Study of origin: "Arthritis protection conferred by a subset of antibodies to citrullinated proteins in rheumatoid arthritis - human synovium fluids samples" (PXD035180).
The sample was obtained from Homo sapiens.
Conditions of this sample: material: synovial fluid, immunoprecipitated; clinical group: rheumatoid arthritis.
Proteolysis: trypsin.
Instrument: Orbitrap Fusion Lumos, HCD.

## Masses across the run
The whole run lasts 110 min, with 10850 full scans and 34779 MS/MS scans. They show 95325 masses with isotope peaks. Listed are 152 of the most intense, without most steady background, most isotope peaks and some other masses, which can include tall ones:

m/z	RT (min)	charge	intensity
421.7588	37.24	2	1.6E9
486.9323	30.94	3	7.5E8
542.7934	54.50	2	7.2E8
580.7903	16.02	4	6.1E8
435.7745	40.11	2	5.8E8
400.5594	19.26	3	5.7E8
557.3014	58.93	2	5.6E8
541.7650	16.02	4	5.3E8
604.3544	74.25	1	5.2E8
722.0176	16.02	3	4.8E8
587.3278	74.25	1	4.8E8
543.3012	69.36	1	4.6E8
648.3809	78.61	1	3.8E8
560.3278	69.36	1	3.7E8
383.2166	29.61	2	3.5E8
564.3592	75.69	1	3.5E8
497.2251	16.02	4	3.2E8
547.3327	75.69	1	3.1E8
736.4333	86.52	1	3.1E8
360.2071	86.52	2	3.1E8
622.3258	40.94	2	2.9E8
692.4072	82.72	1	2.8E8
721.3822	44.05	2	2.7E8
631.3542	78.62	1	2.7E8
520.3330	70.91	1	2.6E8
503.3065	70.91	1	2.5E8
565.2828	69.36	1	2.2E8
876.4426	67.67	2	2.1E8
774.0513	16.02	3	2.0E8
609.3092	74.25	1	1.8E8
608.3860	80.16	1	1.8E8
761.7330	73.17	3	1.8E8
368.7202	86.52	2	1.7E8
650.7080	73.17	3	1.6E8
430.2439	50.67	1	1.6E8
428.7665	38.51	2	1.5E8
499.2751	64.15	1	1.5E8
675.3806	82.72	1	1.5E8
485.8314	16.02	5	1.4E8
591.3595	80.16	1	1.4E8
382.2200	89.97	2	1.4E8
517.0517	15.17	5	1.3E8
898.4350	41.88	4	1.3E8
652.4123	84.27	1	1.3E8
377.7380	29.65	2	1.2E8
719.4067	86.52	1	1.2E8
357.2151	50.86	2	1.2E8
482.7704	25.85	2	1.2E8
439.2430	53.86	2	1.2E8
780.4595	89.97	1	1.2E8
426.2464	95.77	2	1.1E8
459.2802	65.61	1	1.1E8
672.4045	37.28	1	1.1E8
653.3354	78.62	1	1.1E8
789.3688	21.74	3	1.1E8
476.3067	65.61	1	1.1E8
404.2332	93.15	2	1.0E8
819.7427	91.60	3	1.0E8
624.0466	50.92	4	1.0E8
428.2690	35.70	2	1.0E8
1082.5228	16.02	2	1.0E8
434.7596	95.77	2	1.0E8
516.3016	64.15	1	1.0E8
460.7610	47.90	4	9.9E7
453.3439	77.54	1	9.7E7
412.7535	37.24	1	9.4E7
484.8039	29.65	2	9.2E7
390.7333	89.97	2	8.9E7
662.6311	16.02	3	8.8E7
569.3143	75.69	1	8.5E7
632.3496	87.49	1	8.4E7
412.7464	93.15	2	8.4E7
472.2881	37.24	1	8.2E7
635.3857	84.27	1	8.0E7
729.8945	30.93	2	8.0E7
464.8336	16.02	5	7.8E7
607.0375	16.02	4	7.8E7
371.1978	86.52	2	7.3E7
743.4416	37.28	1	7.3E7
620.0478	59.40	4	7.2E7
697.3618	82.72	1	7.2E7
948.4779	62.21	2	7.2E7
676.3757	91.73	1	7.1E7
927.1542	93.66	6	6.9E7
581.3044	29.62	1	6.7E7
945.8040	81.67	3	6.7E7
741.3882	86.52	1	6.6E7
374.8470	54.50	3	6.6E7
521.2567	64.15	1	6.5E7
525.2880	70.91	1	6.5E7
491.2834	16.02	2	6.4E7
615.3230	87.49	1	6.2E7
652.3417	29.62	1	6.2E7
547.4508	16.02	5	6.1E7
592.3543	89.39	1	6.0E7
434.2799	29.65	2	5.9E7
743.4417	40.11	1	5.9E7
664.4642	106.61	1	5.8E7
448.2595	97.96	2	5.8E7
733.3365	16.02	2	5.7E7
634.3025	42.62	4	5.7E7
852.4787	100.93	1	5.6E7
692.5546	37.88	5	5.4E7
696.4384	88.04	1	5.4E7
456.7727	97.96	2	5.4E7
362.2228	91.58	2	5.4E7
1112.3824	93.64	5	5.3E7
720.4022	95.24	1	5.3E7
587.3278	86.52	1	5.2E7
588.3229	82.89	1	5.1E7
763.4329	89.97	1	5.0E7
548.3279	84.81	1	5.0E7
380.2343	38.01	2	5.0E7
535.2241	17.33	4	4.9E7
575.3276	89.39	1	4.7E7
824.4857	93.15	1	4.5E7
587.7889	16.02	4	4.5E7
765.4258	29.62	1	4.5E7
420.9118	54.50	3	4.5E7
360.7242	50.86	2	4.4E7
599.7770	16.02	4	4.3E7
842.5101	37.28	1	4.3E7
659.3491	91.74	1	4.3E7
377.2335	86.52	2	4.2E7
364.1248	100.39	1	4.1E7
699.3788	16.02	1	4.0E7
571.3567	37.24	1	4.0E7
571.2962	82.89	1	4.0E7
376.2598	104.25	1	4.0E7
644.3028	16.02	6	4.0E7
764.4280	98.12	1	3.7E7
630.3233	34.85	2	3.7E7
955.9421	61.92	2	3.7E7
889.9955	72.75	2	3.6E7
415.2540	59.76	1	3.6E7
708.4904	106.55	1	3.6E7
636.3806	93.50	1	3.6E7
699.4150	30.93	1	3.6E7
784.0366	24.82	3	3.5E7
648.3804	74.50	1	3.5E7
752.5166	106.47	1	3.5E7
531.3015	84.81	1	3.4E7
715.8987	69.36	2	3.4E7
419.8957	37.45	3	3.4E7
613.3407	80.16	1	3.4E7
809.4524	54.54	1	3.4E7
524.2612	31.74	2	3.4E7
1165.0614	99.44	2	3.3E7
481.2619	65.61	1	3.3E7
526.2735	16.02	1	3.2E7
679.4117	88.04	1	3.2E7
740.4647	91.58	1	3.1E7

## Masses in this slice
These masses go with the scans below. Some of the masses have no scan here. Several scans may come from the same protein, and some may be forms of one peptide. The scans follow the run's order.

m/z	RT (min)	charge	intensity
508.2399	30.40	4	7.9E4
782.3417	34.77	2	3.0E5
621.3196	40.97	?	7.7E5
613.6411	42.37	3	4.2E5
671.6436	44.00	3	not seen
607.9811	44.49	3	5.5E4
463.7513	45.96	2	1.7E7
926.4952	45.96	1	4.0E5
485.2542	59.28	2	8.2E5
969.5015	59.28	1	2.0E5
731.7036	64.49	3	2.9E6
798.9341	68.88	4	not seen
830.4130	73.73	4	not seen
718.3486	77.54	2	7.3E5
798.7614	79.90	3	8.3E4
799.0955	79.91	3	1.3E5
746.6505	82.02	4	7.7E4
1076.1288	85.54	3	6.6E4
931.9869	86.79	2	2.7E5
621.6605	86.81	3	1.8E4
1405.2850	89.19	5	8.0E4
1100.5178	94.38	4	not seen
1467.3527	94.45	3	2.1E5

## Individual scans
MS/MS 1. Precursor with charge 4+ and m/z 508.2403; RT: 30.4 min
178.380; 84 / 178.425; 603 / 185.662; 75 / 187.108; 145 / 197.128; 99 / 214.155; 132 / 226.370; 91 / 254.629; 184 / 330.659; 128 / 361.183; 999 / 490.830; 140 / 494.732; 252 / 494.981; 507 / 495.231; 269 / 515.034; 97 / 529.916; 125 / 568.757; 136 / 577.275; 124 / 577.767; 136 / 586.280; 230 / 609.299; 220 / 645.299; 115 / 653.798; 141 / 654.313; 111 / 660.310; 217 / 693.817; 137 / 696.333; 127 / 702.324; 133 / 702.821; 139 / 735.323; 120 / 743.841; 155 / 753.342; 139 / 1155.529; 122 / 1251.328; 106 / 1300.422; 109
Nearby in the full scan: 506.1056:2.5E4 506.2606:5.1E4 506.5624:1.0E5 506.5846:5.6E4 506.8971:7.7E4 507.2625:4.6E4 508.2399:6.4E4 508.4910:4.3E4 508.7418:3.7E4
What it could be:
1. QLNYKHQDGSYSTFGER [fairly high, 90%]
Annotated peaks: y3 +GER at 361.18; y4(2+) +F at 254.63; y5 +T at 609.30; y6 +S at 696.33; b10(2+) at 586.28; b10-H2O(2+) at 577.28; b10-NH3(2+) at 577.77; b12-H2O(2+) at 702.32; b12-NH3(2+) at 702.82; b13-NH3(2+) at 753.34; a2 at 214.16

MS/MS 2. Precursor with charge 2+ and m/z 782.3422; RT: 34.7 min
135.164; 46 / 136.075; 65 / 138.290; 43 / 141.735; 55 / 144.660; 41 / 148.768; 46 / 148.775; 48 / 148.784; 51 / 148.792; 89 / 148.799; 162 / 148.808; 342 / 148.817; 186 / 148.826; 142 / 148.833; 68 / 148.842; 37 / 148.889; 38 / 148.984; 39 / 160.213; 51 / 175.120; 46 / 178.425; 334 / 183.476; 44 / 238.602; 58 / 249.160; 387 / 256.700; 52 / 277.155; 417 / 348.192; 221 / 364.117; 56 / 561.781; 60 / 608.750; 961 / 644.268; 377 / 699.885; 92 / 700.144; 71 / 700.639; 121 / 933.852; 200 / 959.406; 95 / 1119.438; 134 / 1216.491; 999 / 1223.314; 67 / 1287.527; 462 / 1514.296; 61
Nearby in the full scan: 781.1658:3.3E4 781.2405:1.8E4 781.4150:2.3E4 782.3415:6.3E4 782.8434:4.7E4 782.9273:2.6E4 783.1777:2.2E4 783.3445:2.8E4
What it could be:
1. YIAPC[Carbamidomethyl]STDTEHGNV [fairly high, 85%]
Annotated peaks: y9 at 959.41; y10 +C[Carbamidomethyl] at 1119.44; y11 +P at 1216.49; y11(2+) at 608.75; y12 +A at 1287.53; y12(2+) at 644.27; b2 +YI at 277.16; b3 +A at 348.19; a2 at 249.16; immonium Y at 136.08

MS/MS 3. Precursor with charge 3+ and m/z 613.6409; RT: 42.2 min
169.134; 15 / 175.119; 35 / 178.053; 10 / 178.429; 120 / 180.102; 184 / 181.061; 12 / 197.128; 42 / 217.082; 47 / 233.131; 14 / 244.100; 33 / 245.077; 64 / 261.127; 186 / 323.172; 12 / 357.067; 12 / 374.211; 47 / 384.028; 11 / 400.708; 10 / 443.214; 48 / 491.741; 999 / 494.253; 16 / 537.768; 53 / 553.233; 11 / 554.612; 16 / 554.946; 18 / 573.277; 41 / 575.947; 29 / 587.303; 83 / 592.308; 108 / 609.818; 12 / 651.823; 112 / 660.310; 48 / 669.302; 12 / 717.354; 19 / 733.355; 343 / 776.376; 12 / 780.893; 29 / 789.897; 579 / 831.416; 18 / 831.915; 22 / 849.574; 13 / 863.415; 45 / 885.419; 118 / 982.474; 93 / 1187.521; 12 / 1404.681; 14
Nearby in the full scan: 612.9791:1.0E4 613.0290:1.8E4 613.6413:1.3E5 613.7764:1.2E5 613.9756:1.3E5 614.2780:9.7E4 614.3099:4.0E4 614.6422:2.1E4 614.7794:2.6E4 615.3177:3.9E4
What it could be:
1. LM[Oxidation]IYEVSNRPSGVSN[Deamidated]R [fairly high, 90%]
Annotated peaks: y1 +R at 175.12; y7 at 717.35; y9(2+) +NR at 494.25; y10(2+) +S at 537.77; y11(2+) +V at 587.30; y12(2+) +E at 651.82; y13(2+) +Y at 733.36; y14(2+) +I at 789.90; y15(2+) +M[Oxidation] at 863.42; y15(3+) at 575.95; b2 +LM[Oxidation] at 261.13; b3 +I at 374.21; y14-H2O(2+) at 780.89; y15-CH4SO(2+) at 831.42; b2-CH4SO at 197.13; a2 at 233.13; precursor-CH4SO(3+) at 592.31; M[Oxidation]IYE internal at 553.23; y15-CH4SO(2+) 13C at 831.92

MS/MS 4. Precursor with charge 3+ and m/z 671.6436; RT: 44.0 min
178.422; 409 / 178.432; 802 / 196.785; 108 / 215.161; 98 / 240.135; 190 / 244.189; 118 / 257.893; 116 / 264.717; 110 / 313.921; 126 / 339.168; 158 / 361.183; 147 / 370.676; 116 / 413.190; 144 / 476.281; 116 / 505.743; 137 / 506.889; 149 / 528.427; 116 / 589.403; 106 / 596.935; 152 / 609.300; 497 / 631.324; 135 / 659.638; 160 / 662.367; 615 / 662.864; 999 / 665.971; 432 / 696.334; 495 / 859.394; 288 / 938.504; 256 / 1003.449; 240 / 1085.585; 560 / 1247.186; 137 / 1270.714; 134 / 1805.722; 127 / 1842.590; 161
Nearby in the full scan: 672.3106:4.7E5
Relative to scan 1, the neutral mass is about 17.02 Da lighter. Recurring here: scan 1's y3, y5 and y6.
What it could be:
1. [Gln->pyro-Glu]-QLNYKHQDGSYSTFGER [fairly high, 90%]
Annotated peaks: y3 +GER at 361.18; y5 +TF at 609.30; y6 +S at 696.33; y7 +Y at 859.39; y9 +GS at 1003.45; y15(3+) at 596.94; b3 +[Gln->pyro-Glu]-QLN at 339.17; b8(2+) at 505.74; precursor-NH3(3+) at 665.97

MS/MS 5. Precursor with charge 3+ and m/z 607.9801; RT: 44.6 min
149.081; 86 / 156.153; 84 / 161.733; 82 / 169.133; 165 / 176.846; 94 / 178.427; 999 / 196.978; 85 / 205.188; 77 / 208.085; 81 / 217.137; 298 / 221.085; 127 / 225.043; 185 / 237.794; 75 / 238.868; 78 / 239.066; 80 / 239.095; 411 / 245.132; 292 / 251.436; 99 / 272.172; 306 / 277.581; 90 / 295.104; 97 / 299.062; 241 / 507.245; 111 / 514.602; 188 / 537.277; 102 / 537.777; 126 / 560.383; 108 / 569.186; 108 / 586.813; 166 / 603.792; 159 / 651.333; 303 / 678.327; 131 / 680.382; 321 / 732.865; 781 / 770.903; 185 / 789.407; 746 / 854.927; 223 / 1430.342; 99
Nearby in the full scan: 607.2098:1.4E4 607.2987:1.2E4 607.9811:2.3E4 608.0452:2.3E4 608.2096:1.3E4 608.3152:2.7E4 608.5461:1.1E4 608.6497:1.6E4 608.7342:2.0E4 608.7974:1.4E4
What it could be:
1. LMIYEVSNRPSGVSNR [fairly high, 90%]
Annotated peaks: y10(2+) at 537.28; y11(2+) +V at 586.81; y12(2+) +E at 651.33; y13(2+) +Y at 732.87; y14(2+) +I at 789.41; y15(2+) +M at 854.93; b2 +LM at 245.13; a2 at 217.14; y10(2+) 13C at 537.78

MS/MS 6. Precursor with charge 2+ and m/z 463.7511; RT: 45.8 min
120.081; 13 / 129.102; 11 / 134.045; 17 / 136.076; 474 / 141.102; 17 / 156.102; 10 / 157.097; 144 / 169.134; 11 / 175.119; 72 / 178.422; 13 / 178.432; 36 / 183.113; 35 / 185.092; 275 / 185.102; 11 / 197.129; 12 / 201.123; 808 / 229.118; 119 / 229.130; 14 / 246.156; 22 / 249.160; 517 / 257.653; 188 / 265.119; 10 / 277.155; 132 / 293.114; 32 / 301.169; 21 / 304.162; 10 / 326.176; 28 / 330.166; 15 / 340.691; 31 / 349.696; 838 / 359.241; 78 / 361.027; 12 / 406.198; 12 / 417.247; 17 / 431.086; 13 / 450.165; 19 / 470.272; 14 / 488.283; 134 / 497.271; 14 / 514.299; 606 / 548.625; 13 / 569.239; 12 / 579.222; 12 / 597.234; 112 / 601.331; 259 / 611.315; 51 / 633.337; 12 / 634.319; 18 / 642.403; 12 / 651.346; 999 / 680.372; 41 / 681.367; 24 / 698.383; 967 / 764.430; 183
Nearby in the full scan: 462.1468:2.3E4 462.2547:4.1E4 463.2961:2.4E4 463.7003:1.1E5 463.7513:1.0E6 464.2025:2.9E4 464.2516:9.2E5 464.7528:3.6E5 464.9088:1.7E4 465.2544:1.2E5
What it could be:
1. DLPSPIER [high, 99%]
Annotated peaks: y1 +R at 175.12; y2 +E at 304.16; y3 +I at 417.25; y4 +P at 514.30; y4(2+) at 257.65; y5 +S at 601.33; y5(2+) at 301.17; y6 +P at 698.38; y6(2+) at 349.70; b2 +DL at 229.12; y4-NH3 at 497.27; y6-H2O at 680.37; y6-H2O(2+) at 340.69; a2 at 201.12; PS-CO internal at 157.10; PS internal at 185.09

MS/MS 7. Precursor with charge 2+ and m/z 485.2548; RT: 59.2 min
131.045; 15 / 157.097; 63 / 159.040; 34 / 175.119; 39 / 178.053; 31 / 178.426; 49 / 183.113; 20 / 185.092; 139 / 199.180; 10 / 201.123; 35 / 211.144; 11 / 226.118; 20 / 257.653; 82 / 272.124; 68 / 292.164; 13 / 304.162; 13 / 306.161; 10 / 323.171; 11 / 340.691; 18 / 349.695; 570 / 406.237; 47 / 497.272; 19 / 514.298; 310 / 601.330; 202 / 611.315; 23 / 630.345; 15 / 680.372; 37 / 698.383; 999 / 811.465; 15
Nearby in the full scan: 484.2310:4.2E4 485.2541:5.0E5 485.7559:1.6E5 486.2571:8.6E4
Compared with scan 6, this peptide measures about 43.01 Da heavier. Recurring here: that scan's y1, y2, y4, y4(2+), y5, y6 and y6(2+). Shifted by that mass: that scan's b2 to 272.12.
What it could be:
1. [Carbamyl]-DLPSPIER [fairly high, 90%]
Annotated peaks: y1 +R at 175.12; y2 +E at 304.16; y4 +PI at 514.30; y4(2+) at 257.65; y5 +S at 601.33; y6 +P at 698.38; y6(2+) at 349.70; y7 +L at 811.47; y7(2+) at 406.24; b1 +[Carbamyl]-D at 159.04; b2 +L at 272.12; y4-NH3 at 497.27; y5-H2O(2+) at 292.16; y6-H2O at 680.37; y6-H2O(2+) at 340.69; a1 at 131.05; PS-CO internal at 157.10; PS internal at 185.09; LP internal at 211.14

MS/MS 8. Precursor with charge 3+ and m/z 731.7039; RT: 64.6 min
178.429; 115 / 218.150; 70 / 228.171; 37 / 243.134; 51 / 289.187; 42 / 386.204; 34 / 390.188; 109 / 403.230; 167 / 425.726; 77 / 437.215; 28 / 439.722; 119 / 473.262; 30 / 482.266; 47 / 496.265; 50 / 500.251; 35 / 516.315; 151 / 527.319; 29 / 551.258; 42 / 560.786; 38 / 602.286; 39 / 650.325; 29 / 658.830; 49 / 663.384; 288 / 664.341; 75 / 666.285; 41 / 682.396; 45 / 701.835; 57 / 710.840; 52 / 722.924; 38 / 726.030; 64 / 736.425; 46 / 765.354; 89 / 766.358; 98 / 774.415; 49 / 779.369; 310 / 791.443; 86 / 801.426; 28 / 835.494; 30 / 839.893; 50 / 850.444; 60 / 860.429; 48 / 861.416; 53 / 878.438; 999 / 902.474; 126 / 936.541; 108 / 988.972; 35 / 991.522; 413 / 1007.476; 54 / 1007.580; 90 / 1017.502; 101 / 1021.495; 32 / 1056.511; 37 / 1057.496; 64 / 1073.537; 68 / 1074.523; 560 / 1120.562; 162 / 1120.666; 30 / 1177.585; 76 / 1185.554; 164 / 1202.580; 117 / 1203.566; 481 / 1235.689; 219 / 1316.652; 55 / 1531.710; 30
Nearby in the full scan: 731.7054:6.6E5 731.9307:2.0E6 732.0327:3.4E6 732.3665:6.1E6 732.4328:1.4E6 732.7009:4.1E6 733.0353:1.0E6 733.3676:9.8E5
What it could be:
1. LGEHNIDVLEGNE[Dehydrated]QFINAAK [fairly high, 90%]
Annotated peaks: y2 +AK at 218.15; y3 +A at 289.19; y4 +N at 403.23; y5 +I at 516.32; y6 +F at 663.38; y7 +Q at 791.44; y8 +E[Dehydrated] at 902.47; y10 +GN at 1073.54; y11 +E at 1202.58; b4 at 437.22; b5 +N at 551.26; b6 +I at 664.34; b7 +D at 779.37; b7(2+) at 390.19; b8 +V at 878.44; b8(2+) at 439.72; b9 +L at 991.52; b9(2+) at 496.27; b10 +E at 1120.56; b10(2+) at 560.79; b11 +G at 1177.59; b13(2+) +NE[Dehydrated] at 701.84; y4-NH3 at 386.20; y7-NH3 at 774.42; y9-NH3(2+) at 500.25; y10-NH3 at 1056.51; y11-NH3 at 1185.55; b8-H2O at 860.43; b8-NH3 at 861.42; a8 at 850.44; precursor-NH3(3+) at 726.03; LE internal at 243.13

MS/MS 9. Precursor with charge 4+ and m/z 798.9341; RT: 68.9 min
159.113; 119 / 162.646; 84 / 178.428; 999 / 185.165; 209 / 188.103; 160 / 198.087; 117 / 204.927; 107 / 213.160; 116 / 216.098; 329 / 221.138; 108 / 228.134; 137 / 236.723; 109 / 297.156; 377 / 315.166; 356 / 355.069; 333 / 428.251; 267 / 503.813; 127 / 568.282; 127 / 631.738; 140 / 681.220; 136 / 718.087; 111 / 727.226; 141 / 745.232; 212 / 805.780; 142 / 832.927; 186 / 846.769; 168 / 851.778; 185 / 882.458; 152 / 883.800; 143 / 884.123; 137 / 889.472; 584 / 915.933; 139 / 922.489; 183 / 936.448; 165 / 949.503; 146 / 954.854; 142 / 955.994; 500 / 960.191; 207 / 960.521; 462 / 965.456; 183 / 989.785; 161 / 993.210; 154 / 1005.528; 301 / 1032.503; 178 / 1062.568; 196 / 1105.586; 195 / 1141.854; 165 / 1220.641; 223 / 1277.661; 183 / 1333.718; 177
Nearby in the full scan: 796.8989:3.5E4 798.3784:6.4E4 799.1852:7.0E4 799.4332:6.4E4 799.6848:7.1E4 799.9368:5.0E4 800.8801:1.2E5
What it could be:
1. NTVLVLNTQSLVFVQTDKPM[Oxidation]YKPGQTVR [fairly high, 90%]
Annotated peaks: y14(2+) at 832.93; y15(2+) +V at 882.46; y16(2+) +F at 955.99; y17(2+) +V at 1005.53; y19(2+) +SL at 1105.59; y22(3+) +NTQ at 851.78; y23(2+) +L at 1333.72; y23(3+) at 889.47; y24(3+) +V at 922.49; y25(3+) +L at 960.19; y26(3+) +V at 993.21; b2 +NT at 216.10; b3 +V at 315.17; b4 +L at 428.25; b2-H2O at 198.09; b3-H2O at 297.16; a2 at 188.10; VL-CO internal at 185.17; VL internal at 213.16; LN internal at 228.13; y25(3+) 13C at 960.52

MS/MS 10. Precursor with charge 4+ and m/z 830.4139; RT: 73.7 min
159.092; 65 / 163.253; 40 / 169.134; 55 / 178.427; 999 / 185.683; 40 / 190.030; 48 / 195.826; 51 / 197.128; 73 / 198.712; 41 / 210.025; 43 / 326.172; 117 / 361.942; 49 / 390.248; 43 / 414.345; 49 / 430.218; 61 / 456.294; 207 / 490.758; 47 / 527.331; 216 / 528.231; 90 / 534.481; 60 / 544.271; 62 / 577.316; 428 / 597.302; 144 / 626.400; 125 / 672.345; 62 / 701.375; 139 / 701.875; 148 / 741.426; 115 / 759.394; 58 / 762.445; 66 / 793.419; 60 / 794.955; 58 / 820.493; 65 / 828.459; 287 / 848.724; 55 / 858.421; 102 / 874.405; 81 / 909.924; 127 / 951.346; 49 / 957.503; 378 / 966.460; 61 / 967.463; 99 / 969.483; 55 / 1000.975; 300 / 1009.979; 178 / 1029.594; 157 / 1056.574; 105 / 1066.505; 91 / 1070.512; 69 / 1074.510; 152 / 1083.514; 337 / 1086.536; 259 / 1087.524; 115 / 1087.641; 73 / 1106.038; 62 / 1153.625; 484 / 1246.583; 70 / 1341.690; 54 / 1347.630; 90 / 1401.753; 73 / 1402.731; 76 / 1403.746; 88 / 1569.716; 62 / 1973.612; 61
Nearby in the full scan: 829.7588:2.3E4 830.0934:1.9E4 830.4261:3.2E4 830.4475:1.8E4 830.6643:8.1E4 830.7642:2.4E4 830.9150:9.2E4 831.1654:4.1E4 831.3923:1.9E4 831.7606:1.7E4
What it could be:
1. SGTHTLPVESGDM[Oxidation]KGSFALSFPVESDVAPIAR [fairly high, 90%]
Annotated peaks: y4 at 456.29; y5 +A at 527.33; y6 +V at 626.40; y7 +D at 741.43; y8 +S at 828.46; y9 +E at 957.50; y10 +V at 1056.57; y11 +P at 1153.63; y11(2+) at 577.32; b6 at 597.30; b8 +PV at 793.42; b17(2+) at 874.41; b18(2+) +A at 909.92; b19(2+) +L at 966.46; b20(2+) +S at 1009.98; b21(2+) +F at 1083.51; b20-H2O(2+) at 1000.98; b21-H2O(2+) at 1074.51; PV-CO internal at 169.13; PV internal at 197.13; PVE internal at 326.17; PVESD internal at 528.23

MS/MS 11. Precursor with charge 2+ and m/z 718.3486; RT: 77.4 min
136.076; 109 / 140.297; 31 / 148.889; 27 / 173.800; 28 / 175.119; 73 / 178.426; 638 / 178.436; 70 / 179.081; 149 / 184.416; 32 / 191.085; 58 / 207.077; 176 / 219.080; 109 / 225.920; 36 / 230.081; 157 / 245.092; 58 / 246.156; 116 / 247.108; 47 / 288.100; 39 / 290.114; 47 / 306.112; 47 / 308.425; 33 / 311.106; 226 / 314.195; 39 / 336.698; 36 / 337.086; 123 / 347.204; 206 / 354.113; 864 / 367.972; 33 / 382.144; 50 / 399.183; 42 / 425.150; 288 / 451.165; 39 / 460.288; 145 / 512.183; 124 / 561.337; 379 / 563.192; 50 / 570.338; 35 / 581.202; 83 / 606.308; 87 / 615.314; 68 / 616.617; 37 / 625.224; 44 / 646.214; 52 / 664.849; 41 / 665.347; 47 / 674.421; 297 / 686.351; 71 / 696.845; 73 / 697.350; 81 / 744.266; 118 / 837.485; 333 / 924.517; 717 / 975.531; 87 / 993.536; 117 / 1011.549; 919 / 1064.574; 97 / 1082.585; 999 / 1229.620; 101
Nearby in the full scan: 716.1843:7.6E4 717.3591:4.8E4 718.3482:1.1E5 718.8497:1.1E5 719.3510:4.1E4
What it could be:
1. [Carbamyl]-YM[Oxidation]ASSYLTLTAR [fairly high, 85%]
Annotated peaks: y1 +R at 175.12; y2 +A at 246.16; y3 +T at 347.20; y4 +L at 460.29; y5 +T at 561.34; y6 +L at 674.42; y7 +Y at 837.49; y8 +S at 924.52; y9 +S at 1011.55; y10 +A at 1082.59; y11 +M[Oxidation] at 1229.62; y11(2+) at 615.31; b1 +[Carbamyl]-Y at 207.08; b2 +M[Oxidation] at 354.11; b3 +A at 425.15; b4 +S at 512.18; y9-H2O at 993.54; y10-H2O at 1064.57; y11-H2O(2+) at 606.31; b2-CH4SO at 290.11; b5-H2O at 581.20; b6-H2O at 744.27; a1 at 179.08; precursor-CH4SO(2+) at 686.35; M[Oxidation]A-CO internal at 191.09; M[Oxidation]A internal at 219.08; M[Oxidation]AS-H2O internal at 288.10; M[Oxidation]AS internal at 306.11; immonium Y at 136.08

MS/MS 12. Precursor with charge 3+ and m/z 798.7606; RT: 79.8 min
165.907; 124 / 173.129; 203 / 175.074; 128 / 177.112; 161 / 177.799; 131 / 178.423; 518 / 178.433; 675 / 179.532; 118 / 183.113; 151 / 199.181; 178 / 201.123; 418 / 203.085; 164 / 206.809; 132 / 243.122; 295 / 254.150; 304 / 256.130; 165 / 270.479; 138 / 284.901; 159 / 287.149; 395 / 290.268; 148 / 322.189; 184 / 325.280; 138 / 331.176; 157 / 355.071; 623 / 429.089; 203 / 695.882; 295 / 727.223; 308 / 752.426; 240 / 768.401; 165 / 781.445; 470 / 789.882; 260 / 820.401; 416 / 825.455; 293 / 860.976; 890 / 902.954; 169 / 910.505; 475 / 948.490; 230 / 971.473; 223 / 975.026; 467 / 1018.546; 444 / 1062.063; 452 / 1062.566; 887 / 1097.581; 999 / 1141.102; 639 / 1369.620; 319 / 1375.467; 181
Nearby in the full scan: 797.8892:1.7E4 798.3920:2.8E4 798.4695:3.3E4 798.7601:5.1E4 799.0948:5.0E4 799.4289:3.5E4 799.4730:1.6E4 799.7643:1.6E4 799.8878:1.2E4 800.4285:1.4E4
What it could be:
1. ISASSEVAFLSIQIKGPTQDFR [high, 99%]
Annotated peaks: y2 +FR at 322.19; y7 at 820.40; y8 +K at 948.49; y14(2+) at 825.46; y15(2+) +A at 860.98; y16(2+) +V at 910.51; y17(2+) +E at 975.03; y18(2+) +S at 1018.55; y19(2+) +S at 1062.06; y20(2+) +A at 1097.58; y21(2+) +S at 1141.10; b2 +IS at 201.12; b2-H2O at 183.11; b3-H2O at 254.15; a2 at 173.13; GPT internal at 256.13; y19(2+) 13C at 1062.57

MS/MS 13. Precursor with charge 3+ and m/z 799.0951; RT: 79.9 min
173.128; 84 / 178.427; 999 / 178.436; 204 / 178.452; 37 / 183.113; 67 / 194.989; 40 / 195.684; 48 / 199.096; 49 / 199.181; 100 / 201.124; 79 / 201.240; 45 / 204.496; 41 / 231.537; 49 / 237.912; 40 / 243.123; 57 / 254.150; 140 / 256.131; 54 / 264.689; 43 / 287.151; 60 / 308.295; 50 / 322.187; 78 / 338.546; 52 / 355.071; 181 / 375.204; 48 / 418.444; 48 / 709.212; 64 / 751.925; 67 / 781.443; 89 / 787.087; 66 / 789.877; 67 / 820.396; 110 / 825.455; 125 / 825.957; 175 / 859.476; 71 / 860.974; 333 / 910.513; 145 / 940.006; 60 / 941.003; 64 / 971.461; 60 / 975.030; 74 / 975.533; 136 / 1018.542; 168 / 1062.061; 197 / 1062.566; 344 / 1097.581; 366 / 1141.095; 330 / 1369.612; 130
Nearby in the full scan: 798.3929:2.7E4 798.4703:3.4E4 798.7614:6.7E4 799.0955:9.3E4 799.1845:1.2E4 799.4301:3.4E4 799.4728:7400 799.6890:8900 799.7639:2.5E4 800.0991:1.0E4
What it could be:
1. ISASSEVAFLSIQIKGPTQDFR picked at isotope +1 [high, 99%]
Annotated peaks: y2 +FR at 322.19; y7 at 820.40; y13(2+) at 751.93; y14(2+) +F at 825.46; y15(2+) +A at 860.97; y16(2+) +V at 910.51; y17(2+) +E at 975.03; y18(2+) +S at 1018.54; y19(2+) +S at 1062.06; y20(2+) +A at 1097.58; y21(2+) +S at 1141.10; b2 +IS at 201.12; b2-H2O at 183.11; b3-H2O at 254.15; a2 at 173.13; GPT internal at 256.13; y14(2+) 13C at 825.96; y17(2+) 13C at 975.53; y19(2+) 13C at 1062.57

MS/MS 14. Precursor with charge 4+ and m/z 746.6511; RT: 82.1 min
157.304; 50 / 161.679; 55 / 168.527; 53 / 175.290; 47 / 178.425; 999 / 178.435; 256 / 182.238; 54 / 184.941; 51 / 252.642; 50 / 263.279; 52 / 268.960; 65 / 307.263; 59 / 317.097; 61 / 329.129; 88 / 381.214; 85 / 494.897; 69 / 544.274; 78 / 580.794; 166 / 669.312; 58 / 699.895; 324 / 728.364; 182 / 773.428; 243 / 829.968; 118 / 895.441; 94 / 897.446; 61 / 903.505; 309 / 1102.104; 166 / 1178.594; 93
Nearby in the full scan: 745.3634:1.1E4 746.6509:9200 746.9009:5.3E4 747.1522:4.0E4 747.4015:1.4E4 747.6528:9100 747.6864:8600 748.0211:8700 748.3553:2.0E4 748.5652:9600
What it could be:
1. C[Carbamidomethyl]PAPELLGGPSVFLFPPKPKDTLM[Oxidation]ISR [fairly high, 90%]
Annotated peaks: y12(2+) at 699.90; y13(2+) +F at 773.43; y14(2+) +L at 829.97; y15(2+) +F at 903.51; y20(2+) at 1102.10; b3 +C[Carbamidomethyl]PA at 329.13; b9 at 895.44; b12 +PSV at 1178.59

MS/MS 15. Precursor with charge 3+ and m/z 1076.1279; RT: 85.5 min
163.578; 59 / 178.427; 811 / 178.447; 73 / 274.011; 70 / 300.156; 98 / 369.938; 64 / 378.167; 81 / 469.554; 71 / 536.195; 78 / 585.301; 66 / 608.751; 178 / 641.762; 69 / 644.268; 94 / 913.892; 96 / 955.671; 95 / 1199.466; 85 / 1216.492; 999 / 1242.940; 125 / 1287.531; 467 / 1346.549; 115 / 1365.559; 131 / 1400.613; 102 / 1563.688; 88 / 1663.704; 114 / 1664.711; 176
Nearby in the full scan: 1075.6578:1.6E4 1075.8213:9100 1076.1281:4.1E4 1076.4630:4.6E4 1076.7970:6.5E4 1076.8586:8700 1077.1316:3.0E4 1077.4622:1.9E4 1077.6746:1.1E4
Compared with scan 2, the neutral mass is about 1662.69 Da heavier. Shared peaks include that scan's y11, y11(2+), y12 and y12(2+).
What it could be:
1. VYDYYETDESVVAEYIAPC[Carbamidomethyl]STDTEHGNV [low, 60%]
Annotated peaks: y11 at 1216.49; y11(2+) at 608.75; y12 +A at 1287.53; y12(2+) at 644.27; y13 +I at 1400.61; y14 +Y at 1563.69; b3 +VYD at 378.17; b14 at 1663.70; y11-NH3 at 1199.47; b11-H2O at 1346.55; VAE internal at 300.16; b14 13C at 1664.71

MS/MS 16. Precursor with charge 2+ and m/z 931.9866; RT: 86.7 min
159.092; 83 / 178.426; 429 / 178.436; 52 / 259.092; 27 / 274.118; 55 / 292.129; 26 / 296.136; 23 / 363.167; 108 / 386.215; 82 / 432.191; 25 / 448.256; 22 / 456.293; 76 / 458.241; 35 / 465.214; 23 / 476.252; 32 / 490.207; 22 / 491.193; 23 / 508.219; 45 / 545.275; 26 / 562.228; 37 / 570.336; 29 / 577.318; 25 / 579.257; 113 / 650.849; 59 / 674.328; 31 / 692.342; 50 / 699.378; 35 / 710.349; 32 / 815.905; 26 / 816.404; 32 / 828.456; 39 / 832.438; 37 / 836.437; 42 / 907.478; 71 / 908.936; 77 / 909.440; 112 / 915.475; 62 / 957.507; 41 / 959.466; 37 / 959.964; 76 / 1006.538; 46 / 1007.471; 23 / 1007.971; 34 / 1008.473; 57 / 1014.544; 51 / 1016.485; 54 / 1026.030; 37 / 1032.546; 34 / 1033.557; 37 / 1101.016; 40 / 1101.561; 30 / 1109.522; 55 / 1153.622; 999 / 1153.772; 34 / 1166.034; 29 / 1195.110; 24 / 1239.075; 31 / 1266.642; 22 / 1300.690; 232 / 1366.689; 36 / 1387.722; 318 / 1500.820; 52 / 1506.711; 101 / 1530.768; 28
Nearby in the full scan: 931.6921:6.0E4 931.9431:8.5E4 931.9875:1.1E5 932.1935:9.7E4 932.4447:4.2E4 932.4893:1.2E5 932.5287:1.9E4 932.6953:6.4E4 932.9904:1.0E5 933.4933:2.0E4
Relative to scan 10, this peptide measures about 1455.67 Da lighter. The peaks in common include that scan's y4, y8, y9, y11 and y11(2+).
What it could be:
1. GSFALSFPVESDVAPIAR [fairly high, 90%]
Annotated peaks: y4 at 456.29; y8 at 828.46; y9 +E at 957.51; y11 +PV at 1153.62; y11(2+) at 577.32; y12 +F at 1300.69; y12(2+) at 650.85; y13 +S at 1387.72; y14 +L at 1500.82; b3 +GSF at 292.13; b4 +A at 363.17; b5 +L at 476.25; b7 +SF at 710.35; b3-H2O at 274.12; b5-H2O at 458.24; b6-H2O at 545.28; b7-H2O at 692.34; a5 at 448.26
Likely co-fragmented peptide: YFAHSILTVSEEEWNTGETYTC[Carbamidomethyl]VVAHEALPNR (4+, m/z 931.69): y3 at 386.22; y5 at 570.34; y6 at 699.38; b7 at 832.44; y7 at 836.44; y8 at 907.48; y9 at 1006.54; b9 at 1032.55; y12 at 1366.69; b13 at 1506.71

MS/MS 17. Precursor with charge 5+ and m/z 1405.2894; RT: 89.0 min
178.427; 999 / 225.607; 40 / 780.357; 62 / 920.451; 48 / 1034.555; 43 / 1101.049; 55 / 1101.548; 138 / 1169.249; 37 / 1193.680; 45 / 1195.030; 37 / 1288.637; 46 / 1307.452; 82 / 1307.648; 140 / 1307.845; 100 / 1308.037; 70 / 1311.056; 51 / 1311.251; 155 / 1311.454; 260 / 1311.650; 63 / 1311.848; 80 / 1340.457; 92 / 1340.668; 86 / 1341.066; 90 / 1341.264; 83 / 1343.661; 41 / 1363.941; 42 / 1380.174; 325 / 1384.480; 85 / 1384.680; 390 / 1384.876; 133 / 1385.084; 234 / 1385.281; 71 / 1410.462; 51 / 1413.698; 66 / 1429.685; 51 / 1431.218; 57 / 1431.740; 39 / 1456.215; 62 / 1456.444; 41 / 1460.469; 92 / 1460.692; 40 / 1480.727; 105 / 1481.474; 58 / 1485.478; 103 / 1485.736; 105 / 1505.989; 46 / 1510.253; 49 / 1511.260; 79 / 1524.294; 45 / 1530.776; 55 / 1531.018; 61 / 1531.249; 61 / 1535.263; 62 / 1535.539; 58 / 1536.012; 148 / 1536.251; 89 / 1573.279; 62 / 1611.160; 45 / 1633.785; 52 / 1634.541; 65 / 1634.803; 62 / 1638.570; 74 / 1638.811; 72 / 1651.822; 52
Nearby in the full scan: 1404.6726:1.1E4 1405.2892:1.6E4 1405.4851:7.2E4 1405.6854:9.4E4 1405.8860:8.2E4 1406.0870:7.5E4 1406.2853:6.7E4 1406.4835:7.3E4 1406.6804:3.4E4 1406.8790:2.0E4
What it could be: no reliable match

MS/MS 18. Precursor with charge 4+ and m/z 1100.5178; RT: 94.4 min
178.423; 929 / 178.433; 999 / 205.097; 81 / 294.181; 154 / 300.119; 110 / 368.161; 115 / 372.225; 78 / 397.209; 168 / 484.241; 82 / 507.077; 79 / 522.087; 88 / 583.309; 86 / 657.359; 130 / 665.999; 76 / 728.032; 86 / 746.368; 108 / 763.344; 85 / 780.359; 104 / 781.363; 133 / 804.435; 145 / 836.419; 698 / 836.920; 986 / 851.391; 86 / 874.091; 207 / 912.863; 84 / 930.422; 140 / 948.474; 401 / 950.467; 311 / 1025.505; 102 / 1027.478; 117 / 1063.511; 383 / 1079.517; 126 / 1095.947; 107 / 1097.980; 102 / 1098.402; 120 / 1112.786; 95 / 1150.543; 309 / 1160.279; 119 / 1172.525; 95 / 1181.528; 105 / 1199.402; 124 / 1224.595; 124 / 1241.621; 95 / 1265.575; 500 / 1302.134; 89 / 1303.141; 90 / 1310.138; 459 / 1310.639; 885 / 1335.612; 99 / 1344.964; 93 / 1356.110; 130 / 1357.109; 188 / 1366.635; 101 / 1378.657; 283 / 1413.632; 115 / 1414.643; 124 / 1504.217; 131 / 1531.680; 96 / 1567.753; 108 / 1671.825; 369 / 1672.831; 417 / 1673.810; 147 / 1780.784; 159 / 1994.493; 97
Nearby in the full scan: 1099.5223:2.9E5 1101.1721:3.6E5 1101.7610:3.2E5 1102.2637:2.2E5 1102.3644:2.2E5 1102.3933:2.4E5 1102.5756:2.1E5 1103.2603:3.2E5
What it could be:
1. GFYPSDIAVEWESNGQPENNYKTTPPVLDSDGSFFLYSK [fairly high, 90%]
Annotated peaks: y3 +YSK at 397.21; y5 +FL at 657.36; y6 +F at 804.44; y8 +GS at 948.47; y9 +D at 1063.51; y10 +S at 1150.54; y12 +LD at 1378.66; y15 +PPV at 1671.83; y15(2+) at 836.42; y23(2+) at 1310.14; b2 +GF at 205.10; b3 +Y at 368.16; b7 at 780.36; b8 +A at 851.39; b9 +V at 950.47; b10 +E at 1079.52; b11 +W at 1265.58; b16 at 1780.78; b28(2+) at 1567.75; b24-NH3(2+) at 1356.11; PPV internal at 294.18; PSD internal at 300.12; PSDIA internal at 484.24; PSDIAV internal at 583.31; y15(2+) 13C at 836.92; y23(2+) 13C at 1310.64; y15 13C at 1672.83

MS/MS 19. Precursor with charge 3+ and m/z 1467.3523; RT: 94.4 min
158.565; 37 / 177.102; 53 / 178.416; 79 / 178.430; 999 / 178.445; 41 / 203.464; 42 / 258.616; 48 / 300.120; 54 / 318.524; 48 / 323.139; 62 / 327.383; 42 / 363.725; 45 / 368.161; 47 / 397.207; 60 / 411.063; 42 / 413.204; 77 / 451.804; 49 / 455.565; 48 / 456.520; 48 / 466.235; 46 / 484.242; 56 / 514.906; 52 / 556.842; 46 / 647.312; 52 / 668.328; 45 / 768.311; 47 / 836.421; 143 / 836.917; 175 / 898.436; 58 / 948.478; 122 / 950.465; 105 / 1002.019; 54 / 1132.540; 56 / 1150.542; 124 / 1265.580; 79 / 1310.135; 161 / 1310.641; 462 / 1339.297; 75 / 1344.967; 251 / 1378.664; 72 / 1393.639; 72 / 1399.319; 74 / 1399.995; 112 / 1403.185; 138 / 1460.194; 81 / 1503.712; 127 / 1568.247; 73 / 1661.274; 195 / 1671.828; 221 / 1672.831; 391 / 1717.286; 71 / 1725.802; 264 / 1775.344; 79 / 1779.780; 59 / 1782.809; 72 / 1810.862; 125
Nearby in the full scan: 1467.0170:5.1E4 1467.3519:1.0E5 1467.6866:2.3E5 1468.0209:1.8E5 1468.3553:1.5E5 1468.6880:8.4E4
What it could be:
1. GFYPSDIAVEWESNGQPENN[Deamidated]YKTTPPVLDSDGSFFLYSK [very low, 30%]
2. GFYPSDIAVEWESNGQPEN[Deamidated]NYKTTPPVLDSDGSFFLYSK [very low, 30%]
3. GFYPSDIAVEWESN[Deamidated]GQPENNYKTTPPVLDSDGSFFLYSK [very low, 20%]
4. GFYPSDIAVEWESNGQ[Deamidated]PENNYKTTPPVLDSDGSFFLYSK [very low, 5%]
Annotated peaks under the best match: y3 +YSK at 397.21; y8 at 948.48; y10 +SD at 1150.54; y12 +LD at 1378.66; y15 +PPV at 1671.83; y15(2+) at 836.42; y23(2+) at 1310.64; y25(2+) +GQ at 1403.19; y26(2+) +N at 1460.19; y27(2+) +S at 1503.71; y29(2+) +WE at 1661.27; y30(2+) +E at 1725.80; y31(2+) +V at 1775.34; y32(2+) +A at 1810.86; y36(3+) at 1344.97; y37(3+) +Y at 1399.32; b3 +GFY at 368.16; b9 at 950.47; b11 +EW at 1265.58; b28(2+) at 1568.25; y8-NH3(2+) at 466.24; y10-H2O at 1132.54; y30-NH3(2+) at 1717.29; a2 at 177.10; PSD internal at 300.12; PSDI internal at 413.20; PSDIA internal at 484.24; y15(2+) 13C at 836.92; y15 13C at 1672.83

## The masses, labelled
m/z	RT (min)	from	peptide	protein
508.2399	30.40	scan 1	QLNYKHQDGSYSTFGER	PZP
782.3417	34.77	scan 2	YIAPC[Carbamidomethyl]STDTEHGNV	PZP
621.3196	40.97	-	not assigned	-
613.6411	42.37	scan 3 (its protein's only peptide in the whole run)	LM[Oxidation]IYEVSNRPSGVSN[Deamidated]R	IGLV2-14 (rests on one peptide)
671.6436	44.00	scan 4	[Gln->pyro-Glu]-QLNYKHQDGSYSTFGER	PZP
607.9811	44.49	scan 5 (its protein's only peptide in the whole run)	LMIYEVSNRPSGVSNR	IGLV2-14 (rests on one peptide)
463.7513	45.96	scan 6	DLPSPIER	-
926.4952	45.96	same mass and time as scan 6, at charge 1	DLPSPIER	-
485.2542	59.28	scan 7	[Carbamyl]-DLPSPIER	-
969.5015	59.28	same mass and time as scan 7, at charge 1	[Carbamyl]-DLPSPIER	-
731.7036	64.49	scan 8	LGEHNIDVLEGNE[Dehydrated]QFINAAK	Trypsin (P00761) of Sus scrofa, a contaminant
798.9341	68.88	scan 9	NTVLVLNTQSLVFVQTDKPM[Oxidation]YKPGQTVR	PZP
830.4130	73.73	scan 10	SGTHTLPVESGDM[Oxidation]KGSFALSFPVESDVAPIAR	PZP
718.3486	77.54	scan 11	[Carbamyl]-YM[Oxidation]ASSYLTLTAR	-
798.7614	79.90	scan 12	ISASSEVAFLSIQIKGPTQDFR	PZP
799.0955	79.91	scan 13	ISASSEVAFLSIQIKGPTQDFR picked at isotope +1	PZP
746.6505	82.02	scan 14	C[Carbamidomethyl]PAPELLGGPSVFLFPPKPKDTLM[Oxidation]ISR	Immunoglobulin gamma-1 heavy chain (P0DOX5) (or a close relative)
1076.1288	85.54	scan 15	VYDYYETDESVVAEYIAPC[Carbamidomethyl]STDTEHGNV (uncertain)	PZP, if the peptide is right
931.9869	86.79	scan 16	GSFALSFPVESDVAPIAR	PZP
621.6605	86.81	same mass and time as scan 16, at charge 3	GSFALSFPVESDVAPIAR	PZP
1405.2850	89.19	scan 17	not assigned	-
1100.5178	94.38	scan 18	GFYPSDIAVEWESNGQPENNYKTTPPVLDSDGSFFLYSK	Immunoglobulin gamma-1 heavy chain (P0DOX5) (or a close relative)
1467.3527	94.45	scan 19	GFYPSDIAVEWESNGQPENN[Deamidated]YKTTPPVLDSDGSFFLYSK (only a guess)	Immunoglobulin gamma-1 heavy chain (P0DOX5) (or a close relative), if the peptide is right

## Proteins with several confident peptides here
- Scans 1, 2, 4, 9, 10, 12, 13 and 16: 6 peptides of Pregnancy zone protein (PZP, P20742). These scans cover residues 93-114, 117-144, 504-535, 1021-1037 and 1469-1482 of its 1482 residues. Scan 15 may belong here too.
- Scans 14 and 18: 2 peptides of Immunoglobulin gamma-1 heavy chain (P0DOX5). These scans cover residues 231-257 and 373-411 of its 449 residues. Each could also come from a close relative. Scan 19 may belong here too.